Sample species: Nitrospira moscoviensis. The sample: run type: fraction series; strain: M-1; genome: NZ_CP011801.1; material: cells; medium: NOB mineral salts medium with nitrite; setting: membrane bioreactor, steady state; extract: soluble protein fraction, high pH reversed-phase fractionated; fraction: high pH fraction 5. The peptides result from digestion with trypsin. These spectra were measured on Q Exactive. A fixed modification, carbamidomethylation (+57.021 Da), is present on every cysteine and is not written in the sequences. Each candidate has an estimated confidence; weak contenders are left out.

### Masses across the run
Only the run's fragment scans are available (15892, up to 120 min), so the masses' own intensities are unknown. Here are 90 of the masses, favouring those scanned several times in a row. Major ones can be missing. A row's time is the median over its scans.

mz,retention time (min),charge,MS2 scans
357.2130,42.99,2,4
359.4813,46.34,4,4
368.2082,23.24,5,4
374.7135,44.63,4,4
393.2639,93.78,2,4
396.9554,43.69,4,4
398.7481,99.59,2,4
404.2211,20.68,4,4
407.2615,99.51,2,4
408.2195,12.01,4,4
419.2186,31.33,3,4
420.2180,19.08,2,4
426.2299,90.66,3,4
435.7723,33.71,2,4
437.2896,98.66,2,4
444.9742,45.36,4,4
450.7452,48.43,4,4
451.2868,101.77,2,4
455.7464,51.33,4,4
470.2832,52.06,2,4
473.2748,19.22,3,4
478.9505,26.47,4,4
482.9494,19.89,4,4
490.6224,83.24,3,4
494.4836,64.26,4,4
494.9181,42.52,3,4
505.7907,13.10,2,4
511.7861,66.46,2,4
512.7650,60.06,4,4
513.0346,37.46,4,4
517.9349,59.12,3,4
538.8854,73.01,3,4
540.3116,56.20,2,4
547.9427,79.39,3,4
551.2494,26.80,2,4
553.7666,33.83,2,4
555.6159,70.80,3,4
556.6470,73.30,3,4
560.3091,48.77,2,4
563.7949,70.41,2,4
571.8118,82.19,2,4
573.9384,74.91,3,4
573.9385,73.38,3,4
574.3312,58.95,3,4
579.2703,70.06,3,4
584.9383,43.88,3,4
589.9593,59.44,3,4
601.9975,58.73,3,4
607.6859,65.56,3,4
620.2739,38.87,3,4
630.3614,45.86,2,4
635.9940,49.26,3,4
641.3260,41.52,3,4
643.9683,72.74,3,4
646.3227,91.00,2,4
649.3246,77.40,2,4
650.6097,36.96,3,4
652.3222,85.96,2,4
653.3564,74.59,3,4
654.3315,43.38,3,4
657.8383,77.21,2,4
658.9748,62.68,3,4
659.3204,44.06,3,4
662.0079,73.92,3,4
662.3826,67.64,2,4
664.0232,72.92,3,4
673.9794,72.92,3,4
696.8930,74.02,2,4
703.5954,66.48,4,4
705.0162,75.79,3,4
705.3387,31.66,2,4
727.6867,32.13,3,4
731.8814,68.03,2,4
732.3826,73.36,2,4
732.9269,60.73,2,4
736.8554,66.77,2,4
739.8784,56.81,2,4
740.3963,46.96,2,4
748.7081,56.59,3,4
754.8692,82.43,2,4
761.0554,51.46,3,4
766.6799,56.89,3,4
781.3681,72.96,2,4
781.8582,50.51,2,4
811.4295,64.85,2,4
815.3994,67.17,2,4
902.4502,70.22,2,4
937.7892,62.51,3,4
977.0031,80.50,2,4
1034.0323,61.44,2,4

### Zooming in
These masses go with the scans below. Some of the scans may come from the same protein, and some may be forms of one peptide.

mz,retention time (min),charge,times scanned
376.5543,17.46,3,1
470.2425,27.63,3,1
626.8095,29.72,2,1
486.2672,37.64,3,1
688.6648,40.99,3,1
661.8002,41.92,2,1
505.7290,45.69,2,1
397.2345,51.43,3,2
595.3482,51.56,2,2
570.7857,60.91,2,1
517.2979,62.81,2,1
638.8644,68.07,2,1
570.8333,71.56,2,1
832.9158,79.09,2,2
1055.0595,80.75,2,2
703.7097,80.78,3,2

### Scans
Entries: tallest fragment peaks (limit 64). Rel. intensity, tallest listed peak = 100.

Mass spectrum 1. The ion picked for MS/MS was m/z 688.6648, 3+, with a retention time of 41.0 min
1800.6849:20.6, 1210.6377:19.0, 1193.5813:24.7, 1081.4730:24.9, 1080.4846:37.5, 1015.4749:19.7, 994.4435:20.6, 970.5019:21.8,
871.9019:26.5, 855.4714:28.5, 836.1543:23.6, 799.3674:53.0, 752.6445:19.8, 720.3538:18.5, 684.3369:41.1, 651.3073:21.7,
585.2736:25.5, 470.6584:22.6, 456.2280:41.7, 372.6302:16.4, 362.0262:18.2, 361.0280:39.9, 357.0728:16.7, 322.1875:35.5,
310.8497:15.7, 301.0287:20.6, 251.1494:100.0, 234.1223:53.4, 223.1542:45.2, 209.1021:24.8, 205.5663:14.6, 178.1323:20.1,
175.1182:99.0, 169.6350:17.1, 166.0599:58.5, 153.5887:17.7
Peak assignments:
y1	175.1182
internal HA	209.1021
a2	223.1542
b2	251.1494
b3	322.1875
y4	456.2280
y5	585.2736
y6	684.3369
y7	799.3674
y16^2	871.9019
y10	1080.4846
y11	1193.5813
Best match: LHASDVTFLSGHDVEGSHR, almost certain, 99%
From: uroporphyrinogen-III C-methyltransferase (cobA, A0A0K2GAM7)

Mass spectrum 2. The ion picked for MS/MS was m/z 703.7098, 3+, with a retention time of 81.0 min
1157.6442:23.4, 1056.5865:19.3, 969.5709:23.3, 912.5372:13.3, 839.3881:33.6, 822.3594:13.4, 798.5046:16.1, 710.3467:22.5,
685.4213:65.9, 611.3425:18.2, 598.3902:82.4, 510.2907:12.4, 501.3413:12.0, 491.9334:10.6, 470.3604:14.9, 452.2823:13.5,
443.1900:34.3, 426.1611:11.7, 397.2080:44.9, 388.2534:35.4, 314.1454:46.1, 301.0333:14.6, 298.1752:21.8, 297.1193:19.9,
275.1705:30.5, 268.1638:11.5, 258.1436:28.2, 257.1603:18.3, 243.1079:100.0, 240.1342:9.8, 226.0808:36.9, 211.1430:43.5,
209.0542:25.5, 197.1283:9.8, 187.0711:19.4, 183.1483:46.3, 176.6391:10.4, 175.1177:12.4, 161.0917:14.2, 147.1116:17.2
Peak assignments:
y1	147.1116
internal PI-CO	183.1483
internal GE	187.0711
internal PI	211.1430
b2-NH3	226.0808
b2	243.1079
y2-H2O	257.1603
y2-NH3	258.1436
internal PIG	268.1638
y2	275.1705
b3-NH3	297.1193
internal LSP	298.1752
b3	314.1454
y3	388.2534
internal EPIG	397.2080
b4-NH3	426.1611
b4	443.1900
internal PLLQ	452.2823
y4	501.3413
internal PIGEI	510.2907
y5	598.3902
y6	685.4213
b7	710.3467
y7	798.5046
b8-NH3	822.3594
b8	839.3881
y8	912.5372
y9	969.5709
y11	1157.6442
Best match: NQAEPIGEITSGNLSPLLQK, almost certain, 99%
From: Aminomethyltransferase (gcvT, A0A0K2G6S5)

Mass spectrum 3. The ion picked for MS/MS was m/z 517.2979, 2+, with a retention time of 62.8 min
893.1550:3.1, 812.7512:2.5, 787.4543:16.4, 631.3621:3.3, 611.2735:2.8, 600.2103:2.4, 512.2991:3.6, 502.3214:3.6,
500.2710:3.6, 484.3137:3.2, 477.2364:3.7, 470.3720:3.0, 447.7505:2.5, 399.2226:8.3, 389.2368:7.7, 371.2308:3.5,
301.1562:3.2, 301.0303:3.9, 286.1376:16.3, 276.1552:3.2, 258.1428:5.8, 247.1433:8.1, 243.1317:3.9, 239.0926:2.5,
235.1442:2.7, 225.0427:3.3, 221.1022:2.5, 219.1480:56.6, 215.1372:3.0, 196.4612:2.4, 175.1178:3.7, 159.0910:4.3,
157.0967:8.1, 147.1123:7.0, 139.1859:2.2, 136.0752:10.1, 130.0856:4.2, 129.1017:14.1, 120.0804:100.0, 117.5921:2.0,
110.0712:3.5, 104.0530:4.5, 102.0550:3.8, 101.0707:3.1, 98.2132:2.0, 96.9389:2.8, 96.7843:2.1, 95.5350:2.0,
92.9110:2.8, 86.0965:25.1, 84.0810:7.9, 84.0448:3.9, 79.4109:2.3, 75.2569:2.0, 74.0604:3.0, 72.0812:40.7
Peak assignments:
immonium V	72.0812
immonium E-H2O	84.0448
immonium K-NH3	84.0810
immonium L/I	86.0965
immonium E	102.0550
immonium F	120.0804
y1-H2O	129.1017
y1-NH3	130.0856
y1	147.1123
internal VG	157.0967
internal EL-CO	215.1372
a2	219.1480
internal EL	243.1317
b2	247.1433
y2-H2O	258.1428
y2	276.1552
internal GVE	286.1376
y3-H2O	371.2308
y3	389.2368
internal GVEL	399.2226
y4-H2O	484.3137
y4	502.3214
y5	631.3621
y7	787.4543
Best match: FVGVELLEK, almost certain, 99%
From: Aminomethyltransferase (gcvT, A0A0K2G6S5)

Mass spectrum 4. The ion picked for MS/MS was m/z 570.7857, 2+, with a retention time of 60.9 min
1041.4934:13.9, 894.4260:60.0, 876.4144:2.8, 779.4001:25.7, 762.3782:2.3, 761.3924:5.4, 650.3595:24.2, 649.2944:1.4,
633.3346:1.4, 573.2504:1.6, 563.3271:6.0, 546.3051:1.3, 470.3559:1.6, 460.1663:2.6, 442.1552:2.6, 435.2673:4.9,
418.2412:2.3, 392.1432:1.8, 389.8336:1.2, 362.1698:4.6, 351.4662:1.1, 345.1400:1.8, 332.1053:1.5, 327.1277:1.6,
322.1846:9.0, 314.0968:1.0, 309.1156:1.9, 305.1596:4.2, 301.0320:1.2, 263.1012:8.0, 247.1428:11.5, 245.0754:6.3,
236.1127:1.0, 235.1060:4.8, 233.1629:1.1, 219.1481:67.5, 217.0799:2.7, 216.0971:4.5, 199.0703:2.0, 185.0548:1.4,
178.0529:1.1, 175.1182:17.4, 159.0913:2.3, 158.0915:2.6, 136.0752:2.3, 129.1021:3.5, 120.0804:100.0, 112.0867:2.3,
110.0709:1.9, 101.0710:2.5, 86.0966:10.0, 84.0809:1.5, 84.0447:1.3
Peak assignments:
immonium E-H2O	84.0447
immonium L/I	86.0966
immonium Q	101.0710
immonium R-NH3	112.0867
immonium F	120.0804
y1-NH3	158.0915
y1	175.1182
internal ES-H2O	199.0703
internal SQ	216.0971
internal ES	217.0799
a2	219.1481
internal FD-CO	235.1060
internal DE	245.0754
b2	247.1428
internal FD	263.1012
y2-NH3	305.1596
internal DES-H2O	314.0968
y2	322.1846
internal ESQ-H2O	327.1277
internal DES	332.1053
internal ESQ	345.1400
b3	362.1698
internal FDE	392.1432
y3-NH3	418.2412
y3	435.2673
internal DESQ	460.1663
y4-NH3	546.3051
y4	563.3271
y5-NH3	633.3346
y5	650.3595
y6-H2O	761.3924
y6-NH3	762.3782
y6	779.4001
y7-H2O	876.4144
y7	894.4260
y8	1041.4934
Best match: VFDESQIFR, almost certain, 99%
From: Glucose-6-phosphate 1-dehydrogenase (zwf1, A0A0K2GB65)

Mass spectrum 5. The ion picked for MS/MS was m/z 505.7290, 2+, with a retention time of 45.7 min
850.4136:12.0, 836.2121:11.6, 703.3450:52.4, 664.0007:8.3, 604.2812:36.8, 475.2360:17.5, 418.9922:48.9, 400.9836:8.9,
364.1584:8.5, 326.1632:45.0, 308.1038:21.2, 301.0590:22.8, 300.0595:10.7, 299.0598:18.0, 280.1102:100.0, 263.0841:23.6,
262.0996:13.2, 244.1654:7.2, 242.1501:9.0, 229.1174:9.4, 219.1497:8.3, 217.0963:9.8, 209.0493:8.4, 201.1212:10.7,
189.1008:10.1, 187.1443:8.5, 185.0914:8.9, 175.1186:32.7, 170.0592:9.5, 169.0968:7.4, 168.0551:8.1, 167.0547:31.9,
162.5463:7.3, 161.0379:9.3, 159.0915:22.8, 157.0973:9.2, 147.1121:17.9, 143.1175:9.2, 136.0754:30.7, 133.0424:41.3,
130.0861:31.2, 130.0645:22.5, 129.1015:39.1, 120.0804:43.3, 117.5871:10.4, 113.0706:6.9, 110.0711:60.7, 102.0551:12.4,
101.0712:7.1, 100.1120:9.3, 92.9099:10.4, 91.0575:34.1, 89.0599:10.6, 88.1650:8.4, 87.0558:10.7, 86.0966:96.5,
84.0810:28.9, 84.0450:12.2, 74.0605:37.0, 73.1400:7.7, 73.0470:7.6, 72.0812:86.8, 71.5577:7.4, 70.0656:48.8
Peak assignments:
immonium V	72.0812
immonium E-H2O	84.0450
immonium N	87.0558
immonium E	102.0551
immonium F	120.0804
a1	133.0424
immonium W	159.0915
y1	175.1186
a2	280.1102
b2	308.1038
y3	475.2360
y4	604.2812
y5	703.3450
y6	850.4136
Best match: CFVENWR, almost certain, 99%
From: Glucose-6-phosphate 1-dehydrogenase (zwf1, A0A0K2GB65)

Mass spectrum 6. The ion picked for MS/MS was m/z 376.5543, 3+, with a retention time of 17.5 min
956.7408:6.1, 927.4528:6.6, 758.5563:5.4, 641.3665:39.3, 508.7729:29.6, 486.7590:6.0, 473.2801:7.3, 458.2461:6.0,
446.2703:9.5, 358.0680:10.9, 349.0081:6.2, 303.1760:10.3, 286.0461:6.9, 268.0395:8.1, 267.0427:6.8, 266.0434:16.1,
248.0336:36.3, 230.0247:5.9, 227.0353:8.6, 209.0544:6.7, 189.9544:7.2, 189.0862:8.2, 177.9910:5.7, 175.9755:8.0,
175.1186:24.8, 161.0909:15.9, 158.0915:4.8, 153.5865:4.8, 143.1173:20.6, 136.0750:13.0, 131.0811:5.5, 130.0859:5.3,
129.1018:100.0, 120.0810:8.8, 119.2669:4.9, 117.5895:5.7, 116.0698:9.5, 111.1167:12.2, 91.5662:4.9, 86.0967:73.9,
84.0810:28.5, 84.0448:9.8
Peak assignments:
immonium K-NH3	84.0810
immonium L/I	86.0967
y1-NH3	158.0915
a2	161.0909
y1	175.1186
b2	189.0862
y3	303.1760
y5	473.2801
y7	641.3665
Best match: TSGLKPAGLGAR, highly likely, 90%
From: Aminomethyltransferase (gcvT, A0A0K2G6S5)

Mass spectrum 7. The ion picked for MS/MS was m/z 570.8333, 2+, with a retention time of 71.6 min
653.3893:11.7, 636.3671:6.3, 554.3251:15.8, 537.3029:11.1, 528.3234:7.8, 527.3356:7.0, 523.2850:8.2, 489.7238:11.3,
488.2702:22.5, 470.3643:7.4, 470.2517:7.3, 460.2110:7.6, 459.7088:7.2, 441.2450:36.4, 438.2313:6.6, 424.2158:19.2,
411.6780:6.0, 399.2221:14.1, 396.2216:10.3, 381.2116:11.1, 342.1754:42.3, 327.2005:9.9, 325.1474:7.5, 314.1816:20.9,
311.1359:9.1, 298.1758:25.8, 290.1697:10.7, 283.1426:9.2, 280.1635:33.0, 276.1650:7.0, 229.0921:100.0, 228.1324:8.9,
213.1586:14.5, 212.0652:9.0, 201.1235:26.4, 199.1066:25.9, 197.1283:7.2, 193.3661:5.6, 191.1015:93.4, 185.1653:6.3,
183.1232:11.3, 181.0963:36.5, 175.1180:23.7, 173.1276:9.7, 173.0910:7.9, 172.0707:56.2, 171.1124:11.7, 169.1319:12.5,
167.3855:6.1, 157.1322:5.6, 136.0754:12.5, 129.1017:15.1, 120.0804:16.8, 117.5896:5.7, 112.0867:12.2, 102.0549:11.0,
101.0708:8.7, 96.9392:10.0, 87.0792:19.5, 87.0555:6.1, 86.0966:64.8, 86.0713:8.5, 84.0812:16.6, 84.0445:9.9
Peak assignments:
immonium L/I	86.0966
a1	87.0555
internal VP-CO	169.1319
internal GI	171.1124
b2	172.0707
y2-H2O	173.0910
internal TV-CO	173.1276
internal PT-H2O	181.0963
internal IV-CO	185.1653
y2	191.1015
internal VP	197.1283
internal PT	199.1066
internal TV	201.1235
b3-NH3	212.0652
internal IV	213.1586
internal GGI	228.1324
b3	229.0921
internal VPT-H2O	280.1635
y3	290.1697
internal VPT	298.1758
a4	314.1816
b4-NH3	325.1474
internal GGIV	327.2005
b4	342.1754
internal PTVT	399.2221
b5-NH3	424.2158
b5	441.2450
y5	488.2702
b6-NH3	537.3029
b6	554.3251
b7-NH3	636.3671
b7	653.3893
Best match: NGGIVIVPTVTA, almost certain, 99%
From: Chaperone protein ClpB (clpB, A0A0K2GCG7)

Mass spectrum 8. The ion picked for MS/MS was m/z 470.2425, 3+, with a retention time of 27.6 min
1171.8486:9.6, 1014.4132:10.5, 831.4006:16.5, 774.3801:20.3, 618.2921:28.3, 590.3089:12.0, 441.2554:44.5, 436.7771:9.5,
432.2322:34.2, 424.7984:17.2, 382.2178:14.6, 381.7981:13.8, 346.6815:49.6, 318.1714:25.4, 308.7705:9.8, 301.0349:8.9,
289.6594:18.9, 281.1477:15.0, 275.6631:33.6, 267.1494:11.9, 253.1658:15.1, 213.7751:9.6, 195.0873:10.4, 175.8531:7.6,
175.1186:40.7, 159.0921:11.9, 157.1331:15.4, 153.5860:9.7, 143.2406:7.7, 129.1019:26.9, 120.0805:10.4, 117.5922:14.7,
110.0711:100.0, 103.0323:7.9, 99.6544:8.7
Peak assignments:
immonium H	110.0711
immonium W	159.0921
y1	175.1186
internal HG	195.0873
b2-NH3	253.1658
b5-NH3^2	281.1477
b5^2	289.6594
b6^2	318.1714
b7^2	346.6815
y3	432.2322
b4	441.2554
y5	618.2921
y7	774.3801
y8	831.4006
Best match: RLGNHGGVADAWR, almost certain, 99%
From: Uncharacterized protein (NITMOv2_1320, A0A0K2G9X2)

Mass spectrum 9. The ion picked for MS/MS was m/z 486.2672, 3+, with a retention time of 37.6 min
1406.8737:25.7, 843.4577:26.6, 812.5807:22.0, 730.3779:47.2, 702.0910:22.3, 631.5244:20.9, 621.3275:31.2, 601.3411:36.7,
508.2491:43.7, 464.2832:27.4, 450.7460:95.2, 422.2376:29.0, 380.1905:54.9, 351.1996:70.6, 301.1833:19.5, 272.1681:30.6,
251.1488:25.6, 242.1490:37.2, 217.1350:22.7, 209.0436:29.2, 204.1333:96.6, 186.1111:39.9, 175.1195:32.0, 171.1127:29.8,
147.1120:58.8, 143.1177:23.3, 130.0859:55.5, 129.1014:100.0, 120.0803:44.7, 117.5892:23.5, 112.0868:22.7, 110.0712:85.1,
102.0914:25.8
Peak assignments: no ion series assigned
Best match: no reliable match

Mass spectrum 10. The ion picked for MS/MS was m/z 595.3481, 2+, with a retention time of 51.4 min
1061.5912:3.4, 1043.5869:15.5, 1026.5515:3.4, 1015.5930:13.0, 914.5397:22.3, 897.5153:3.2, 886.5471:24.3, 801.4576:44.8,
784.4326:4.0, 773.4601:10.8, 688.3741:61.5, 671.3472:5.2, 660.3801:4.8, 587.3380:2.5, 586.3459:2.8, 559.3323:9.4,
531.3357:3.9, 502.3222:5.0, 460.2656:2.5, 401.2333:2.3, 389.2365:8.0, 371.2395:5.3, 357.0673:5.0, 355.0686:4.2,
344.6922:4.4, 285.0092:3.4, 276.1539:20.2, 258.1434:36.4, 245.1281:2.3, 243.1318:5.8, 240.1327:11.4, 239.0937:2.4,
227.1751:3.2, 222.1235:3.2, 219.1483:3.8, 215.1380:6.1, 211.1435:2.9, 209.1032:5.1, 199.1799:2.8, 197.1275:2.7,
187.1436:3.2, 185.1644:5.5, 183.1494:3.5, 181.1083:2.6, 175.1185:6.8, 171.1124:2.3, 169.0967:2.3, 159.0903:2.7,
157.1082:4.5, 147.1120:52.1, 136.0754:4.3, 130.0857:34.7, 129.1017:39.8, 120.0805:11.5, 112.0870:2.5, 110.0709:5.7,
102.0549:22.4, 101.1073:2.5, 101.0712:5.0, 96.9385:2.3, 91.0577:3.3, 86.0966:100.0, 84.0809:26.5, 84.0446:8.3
Compared with scan 3, this peptide measures about 156.10 Da heavier. Recurring here: that scan's y1, y2, y3 and y4.
Peak assignments:
immonium E-H2O	84.0446
immonium K-NH3	84.0809
immonium L/I	86.0966
immonium K	101.1073
immonium E	102.0549
immonium R-NH3	112.0870
immonium F	120.0805
y1-H2O	129.1017
y1-NH3	130.0857
y1	147.1120
internal LL-CO	199.1799
internal EL-CO	215.1380
internal LL	227.1751
internal EL	243.1318
y2-H2O	258.1434
y2	276.1539
b6^2	344.6922
y3	389.2365
b7^2	401.2333
b4	460.2656
y4	502.3222
a5	531.3357
b5	559.3323
precursor-H2O^2	586.3459
a6	660.3801
b6-NH3	671.3472
b6	688.3741
a7	773.4601
b7-NH3	784.4326
b7	801.4576
a8	886.5471
b8-NH3	897.5153
b8	914.5397
a9	1015.5930
b9-NH3	1026.5515
b9	1043.5869
Best match: RFVGVELLEK, almost certain, 99%
From: Aminomethyltransferase (gcvT, A0A0K2G6S5)

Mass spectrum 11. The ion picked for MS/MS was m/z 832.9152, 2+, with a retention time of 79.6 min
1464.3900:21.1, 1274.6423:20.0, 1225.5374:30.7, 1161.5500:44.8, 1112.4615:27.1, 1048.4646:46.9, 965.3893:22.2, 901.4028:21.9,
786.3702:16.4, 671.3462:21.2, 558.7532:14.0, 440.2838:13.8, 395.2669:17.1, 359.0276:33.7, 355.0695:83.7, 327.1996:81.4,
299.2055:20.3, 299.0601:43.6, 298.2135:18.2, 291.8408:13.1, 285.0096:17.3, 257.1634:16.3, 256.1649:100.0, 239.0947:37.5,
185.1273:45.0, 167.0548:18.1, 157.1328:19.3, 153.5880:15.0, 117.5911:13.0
Peak assignments:
a2	157.1328
b2	185.1273
b3	256.1649
y2-NH3	257.1634
a4	299.2055
b4	327.1996
b5	440.2838
y6-CH4SO	671.3462
y7-CH4SO	786.3702
y8	965.3893
y9-CH4SO	1048.4646
y9	1112.4615
y10-CH4SO	1161.5500
y10	1225.5374
Best match: ALAAILFDDEANM[Oxidation]VR, highly likely, 90%
From: Chaperone protein ClpB (clpB, A0A0K2GCG7)

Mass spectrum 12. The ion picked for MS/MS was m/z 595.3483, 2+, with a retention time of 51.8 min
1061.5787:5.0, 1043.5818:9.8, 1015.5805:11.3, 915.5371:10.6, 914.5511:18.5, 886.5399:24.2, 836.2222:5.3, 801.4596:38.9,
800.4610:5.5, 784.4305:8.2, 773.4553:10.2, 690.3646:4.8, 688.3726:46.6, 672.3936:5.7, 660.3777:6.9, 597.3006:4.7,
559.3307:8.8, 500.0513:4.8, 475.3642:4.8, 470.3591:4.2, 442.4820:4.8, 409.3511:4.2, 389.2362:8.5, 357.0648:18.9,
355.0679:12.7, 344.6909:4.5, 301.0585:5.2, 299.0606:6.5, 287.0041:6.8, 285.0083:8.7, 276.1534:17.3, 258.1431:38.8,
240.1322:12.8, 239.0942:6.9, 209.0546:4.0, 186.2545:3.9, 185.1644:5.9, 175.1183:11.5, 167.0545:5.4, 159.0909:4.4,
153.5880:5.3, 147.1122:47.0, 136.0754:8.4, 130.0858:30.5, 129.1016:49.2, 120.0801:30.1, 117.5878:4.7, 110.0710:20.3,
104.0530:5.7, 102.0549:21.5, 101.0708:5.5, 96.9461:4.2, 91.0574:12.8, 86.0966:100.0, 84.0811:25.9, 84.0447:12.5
The same precursor as scan 10 and at about the same time. Recurring here: that scan's b6, b6^2, b7, b8, b9, y1, y2 and y3.
Peak assignments:
immonium E-H2O	84.0447
immonium K-NH3	84.0811
immonium L/I	86.0966
immonium E	102.0549
immonium F	120.0801
y1-H2O	129.1016
y1-NH3	130.0858
y1	147.1122
y2-H2O	258.1431
y2	276.1534
b6^2	344.6909
y3	389.2362
b5	559.3307
a6	660.3777
b6	688.3726
b7-NH3	784.4305
b7	801.4596
a8	886.5399
b8	914.5511
y9-H2O	1015.5805
b9	1043.5818
Best match: RFVGVELLEK, almost certain, 99%
From: Aminomethyltransferase (gcvT, A0A0K2G6S5)

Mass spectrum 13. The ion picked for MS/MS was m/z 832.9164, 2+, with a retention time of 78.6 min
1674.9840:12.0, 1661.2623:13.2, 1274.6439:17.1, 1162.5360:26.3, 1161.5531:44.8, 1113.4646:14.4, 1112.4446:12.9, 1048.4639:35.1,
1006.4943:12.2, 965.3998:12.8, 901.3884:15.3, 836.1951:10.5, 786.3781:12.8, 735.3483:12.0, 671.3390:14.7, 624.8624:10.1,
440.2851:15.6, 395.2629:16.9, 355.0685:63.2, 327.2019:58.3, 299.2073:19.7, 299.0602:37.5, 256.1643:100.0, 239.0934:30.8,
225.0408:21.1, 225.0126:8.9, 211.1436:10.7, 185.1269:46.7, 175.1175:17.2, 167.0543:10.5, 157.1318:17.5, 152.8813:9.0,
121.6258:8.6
The same precursor as scan 11. The peaks in common include that scan's b2, b3, b4, b5 and y8.
Peak assignments:
a2	157.1318
y1	175.1175
b2	185.1269
b3	256.1643
a4	299.2073
b4	327.2019
b5	440.2851
y6	735.3483
y8	965.3998
y9-CH4SO	1048.4639
y10-CH4SO	1161.5531
Best match: ALAAILFDDEANM[Oxidation]VR, almost certain, 99%
From: Chaperone protein ClpB (clpB, A0A0K2GCG7)

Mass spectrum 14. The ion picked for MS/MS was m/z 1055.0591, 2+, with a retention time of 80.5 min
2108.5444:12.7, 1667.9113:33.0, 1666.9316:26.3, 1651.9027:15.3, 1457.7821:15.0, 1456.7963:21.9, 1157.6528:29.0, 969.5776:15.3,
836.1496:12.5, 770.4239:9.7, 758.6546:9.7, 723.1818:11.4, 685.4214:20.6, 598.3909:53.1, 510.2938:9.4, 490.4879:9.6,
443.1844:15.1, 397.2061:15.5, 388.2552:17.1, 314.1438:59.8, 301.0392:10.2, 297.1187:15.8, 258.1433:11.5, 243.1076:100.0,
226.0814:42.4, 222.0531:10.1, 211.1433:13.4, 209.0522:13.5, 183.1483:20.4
Same neutral mass as scan 2, in a different charge state and at about the same time. Shared peaks include that scan's b2, b3, b4, y3, y5, y6, y9 and y11.
Peak assignments:
internal PI-CO	183.1483
internal PI	211.1433
b2-NH3	226.0814
b2	243.1076
y2-NH3	258.1433
b3-NH3	297.1187
b3	314.1438
y3	388.2552
internal EPIG	397.2061
b4	443.1844
internal PIGEI	510.2938
y5	598.3909
y6	685.4214
y9	969.5776
y11	1157.6528
y14	1456.7963
y16	1666.9316
Best match: NQAEPIGEITSGNLSPLLQK, highly likely, 90%
From: Aminomethyltransferase (gcvT, A0A0K2G6S5)

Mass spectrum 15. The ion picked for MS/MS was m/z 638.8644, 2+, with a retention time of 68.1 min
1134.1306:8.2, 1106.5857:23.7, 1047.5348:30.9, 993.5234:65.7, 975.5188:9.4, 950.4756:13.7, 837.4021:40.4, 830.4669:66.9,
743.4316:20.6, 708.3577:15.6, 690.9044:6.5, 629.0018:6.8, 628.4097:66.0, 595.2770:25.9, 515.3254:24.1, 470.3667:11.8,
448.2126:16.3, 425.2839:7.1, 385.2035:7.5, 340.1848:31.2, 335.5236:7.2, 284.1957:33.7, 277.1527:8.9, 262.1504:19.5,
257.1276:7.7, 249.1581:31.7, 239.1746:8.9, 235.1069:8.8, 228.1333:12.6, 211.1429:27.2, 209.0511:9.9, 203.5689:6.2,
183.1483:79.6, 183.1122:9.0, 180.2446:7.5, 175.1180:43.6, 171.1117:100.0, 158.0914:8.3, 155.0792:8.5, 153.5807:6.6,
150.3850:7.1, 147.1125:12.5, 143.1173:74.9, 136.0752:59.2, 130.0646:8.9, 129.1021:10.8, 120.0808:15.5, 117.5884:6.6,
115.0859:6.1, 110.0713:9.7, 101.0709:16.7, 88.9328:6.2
Peak assignments:
immonium Y	136.0752
a2	143.1173
y1-NH3	158.0914
b2	171.1117
y1	175.1180
internal LY-CO	249.1581
internal LY	277.1527
b3	284.1957
y5	515.3254
y6	628.4097
y7	743.4316
y8	830.4669
y9-H2O	975.5188
y9	993.5234
Best match: AVLYSDLGLVAR, almost certain, 99%
From: Uncharacterized protein (NITMOv2_1320, A0A0K2G9X2)
Likely interfering peptide: GAVPIELFGESR, charge 2, m/z 637.84; its peaks: b3 228.1333, y2 262.1504, y4 448.2126, y5 595.2770, y6 708.3577, y7 837.4021, y9 1047.5348

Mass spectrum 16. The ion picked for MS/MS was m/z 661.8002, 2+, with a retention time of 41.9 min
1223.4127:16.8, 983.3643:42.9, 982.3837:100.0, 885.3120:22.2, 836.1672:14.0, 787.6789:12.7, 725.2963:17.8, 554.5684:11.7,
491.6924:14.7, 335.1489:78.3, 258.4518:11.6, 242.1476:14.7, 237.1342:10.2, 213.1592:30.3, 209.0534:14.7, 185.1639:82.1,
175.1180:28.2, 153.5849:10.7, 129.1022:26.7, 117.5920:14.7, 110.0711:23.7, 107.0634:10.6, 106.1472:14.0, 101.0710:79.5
Peak assignments:
immonium Q	101.0710
y1	175.1180
a2	185.1639
b2	213.1592
internal IQ	242.1476
y2	335.1489
y8^2	491.6924
y6	725.2963
y8	982.3837
Best match: VIQPCGFADCR, almost certain, 99%
From: Octanoyltransferase (lipB, A0A0K2G775)

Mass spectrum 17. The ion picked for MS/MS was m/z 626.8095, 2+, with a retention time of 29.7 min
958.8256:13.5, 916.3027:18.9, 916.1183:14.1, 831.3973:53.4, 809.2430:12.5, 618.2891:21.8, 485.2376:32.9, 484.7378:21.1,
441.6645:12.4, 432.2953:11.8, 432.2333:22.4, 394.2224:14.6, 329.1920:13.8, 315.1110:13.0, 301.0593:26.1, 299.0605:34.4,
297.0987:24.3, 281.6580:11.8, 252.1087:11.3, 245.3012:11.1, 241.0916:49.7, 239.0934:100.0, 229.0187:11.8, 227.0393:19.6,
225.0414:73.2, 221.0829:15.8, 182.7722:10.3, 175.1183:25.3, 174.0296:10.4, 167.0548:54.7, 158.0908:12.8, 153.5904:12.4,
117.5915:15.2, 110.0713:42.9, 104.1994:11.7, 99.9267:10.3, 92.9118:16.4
Against scan 8, this peptide measures about 156.10 Da lighter. Shared peaks include scan 8's y1, y3, y5 and y8.
Peak assignments:
immonium H	110.0713
y1-NH3	158.0908
y1	175.1183
internal HGG	252.1087
y3	432.2333
y9^2	484.7378
y5	618.2891
y8	831.3973
Best match: LGNHGGVADAWR, highly likely, 90%
From: Uncharacterized protein (NITMOv2_1320, A0A0K2G9X2)

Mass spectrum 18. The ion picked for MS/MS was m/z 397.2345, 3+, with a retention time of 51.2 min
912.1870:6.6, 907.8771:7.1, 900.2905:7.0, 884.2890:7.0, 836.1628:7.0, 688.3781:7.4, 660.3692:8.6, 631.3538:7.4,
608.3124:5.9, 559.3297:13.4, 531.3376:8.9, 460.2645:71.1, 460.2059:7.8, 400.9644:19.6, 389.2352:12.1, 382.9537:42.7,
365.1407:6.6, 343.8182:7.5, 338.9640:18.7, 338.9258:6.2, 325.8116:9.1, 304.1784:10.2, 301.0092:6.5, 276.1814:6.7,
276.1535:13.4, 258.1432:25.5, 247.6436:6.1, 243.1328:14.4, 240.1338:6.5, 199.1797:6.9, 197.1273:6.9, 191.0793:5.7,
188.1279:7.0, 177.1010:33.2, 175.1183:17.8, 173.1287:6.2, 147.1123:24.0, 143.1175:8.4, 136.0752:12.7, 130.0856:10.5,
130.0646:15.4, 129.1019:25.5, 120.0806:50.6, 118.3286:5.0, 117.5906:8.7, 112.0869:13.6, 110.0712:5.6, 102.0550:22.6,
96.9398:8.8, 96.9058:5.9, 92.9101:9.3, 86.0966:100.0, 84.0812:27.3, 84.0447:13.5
The same neutral mass as scan 10, at another charge and at about the same time. Recurring here: that scan's b4, b5, b6, y1, y2 and y3.
Peak assignments:
immonium E-H2O	84.0447
immonium K-NH3	84.0812
immonium L/I	86.0966
immonium E	102.0550
immonium R-NH3	112.0869
immonium F	120.0806
y1-H2O	129.1019
y1-NH3	130.0856
y1	147.1123
internal EL	243.1328
y2-H2O	258.1432
y2	276.1535
a2	276.1814
b2	304.1784
y3	389.2352
b4	460.2645
a5	531.3376
b5	559.3297
y5	631.3538
b6	688.3781
Best match: RFVGVELLEK, almost certain, 99%
From: Aminomethyltransferase (gcvT, A0A0K2G6S5)

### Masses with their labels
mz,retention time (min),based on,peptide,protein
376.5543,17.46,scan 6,TSGLKPAGLGAR,gcvT
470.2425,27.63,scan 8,RLGNHGGVADAWR,Uncharacterized protein (A0A0K2G9X2)
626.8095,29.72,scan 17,LGNHGGVADAWR,Uncharacterized protein (A0A0K2G9X2)
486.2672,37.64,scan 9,not assigned,-
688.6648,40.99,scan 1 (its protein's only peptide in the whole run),LHASDVTFLSGHDVEGSHR,cobA (rests on one peptide)
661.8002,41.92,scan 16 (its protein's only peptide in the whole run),VIQPCGFADCR,lipB (rests on one peptide)
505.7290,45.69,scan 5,CFVENWR,zwf1
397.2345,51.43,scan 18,RFVGVELLEK,gcvT
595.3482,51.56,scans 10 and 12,RFVGVELLEK,gcvT
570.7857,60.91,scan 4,VFDESQIFR,zwf1
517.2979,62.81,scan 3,FVGVELLEK,gcvT
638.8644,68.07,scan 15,AVLYSDLGLVAR,Uncharacterized protein (A0A0K2G9X2)
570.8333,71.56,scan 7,NGGIVIVPTVTA,clpB
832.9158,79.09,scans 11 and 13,ALAAILFDDEANM[Oxidation]VR,clpB
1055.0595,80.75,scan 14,NQAEPIGEITSGNLSPLLQK,gcvT
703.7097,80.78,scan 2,NQAEPIGEITSGNLSPLLQK,gcvT

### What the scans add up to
- Scans 2, 3, 6, 10, 12, 14 and 18: 4 peptides of Aminomethyltransferase (gcvT, A0A0K2G6S5). These scans cover residues 217-228, 283-292 and 305-324 of its 367 residues.
- Scans 4 and 5: 2 peptides of Glucose-6-phosphate 1-dehydrogenase (zwf1, A0A0K2GB65). These scans cover residues 191-199 and 346-352 of its 514 residues.
- Scans 7, 11 and 13: 2 peptides of Chaperone protein ClpB (clpB, A0A0K2GCG7). These scans cover residues 620-634 and 854-865 of its 865 residues.
- Scans 8, 15 and 17: 3 peptides of Uncharacterized protein (NITMOv2_1320, A0A0K2G9X2). These scans cover residues 128-139 and 160-172 of its 274 residues.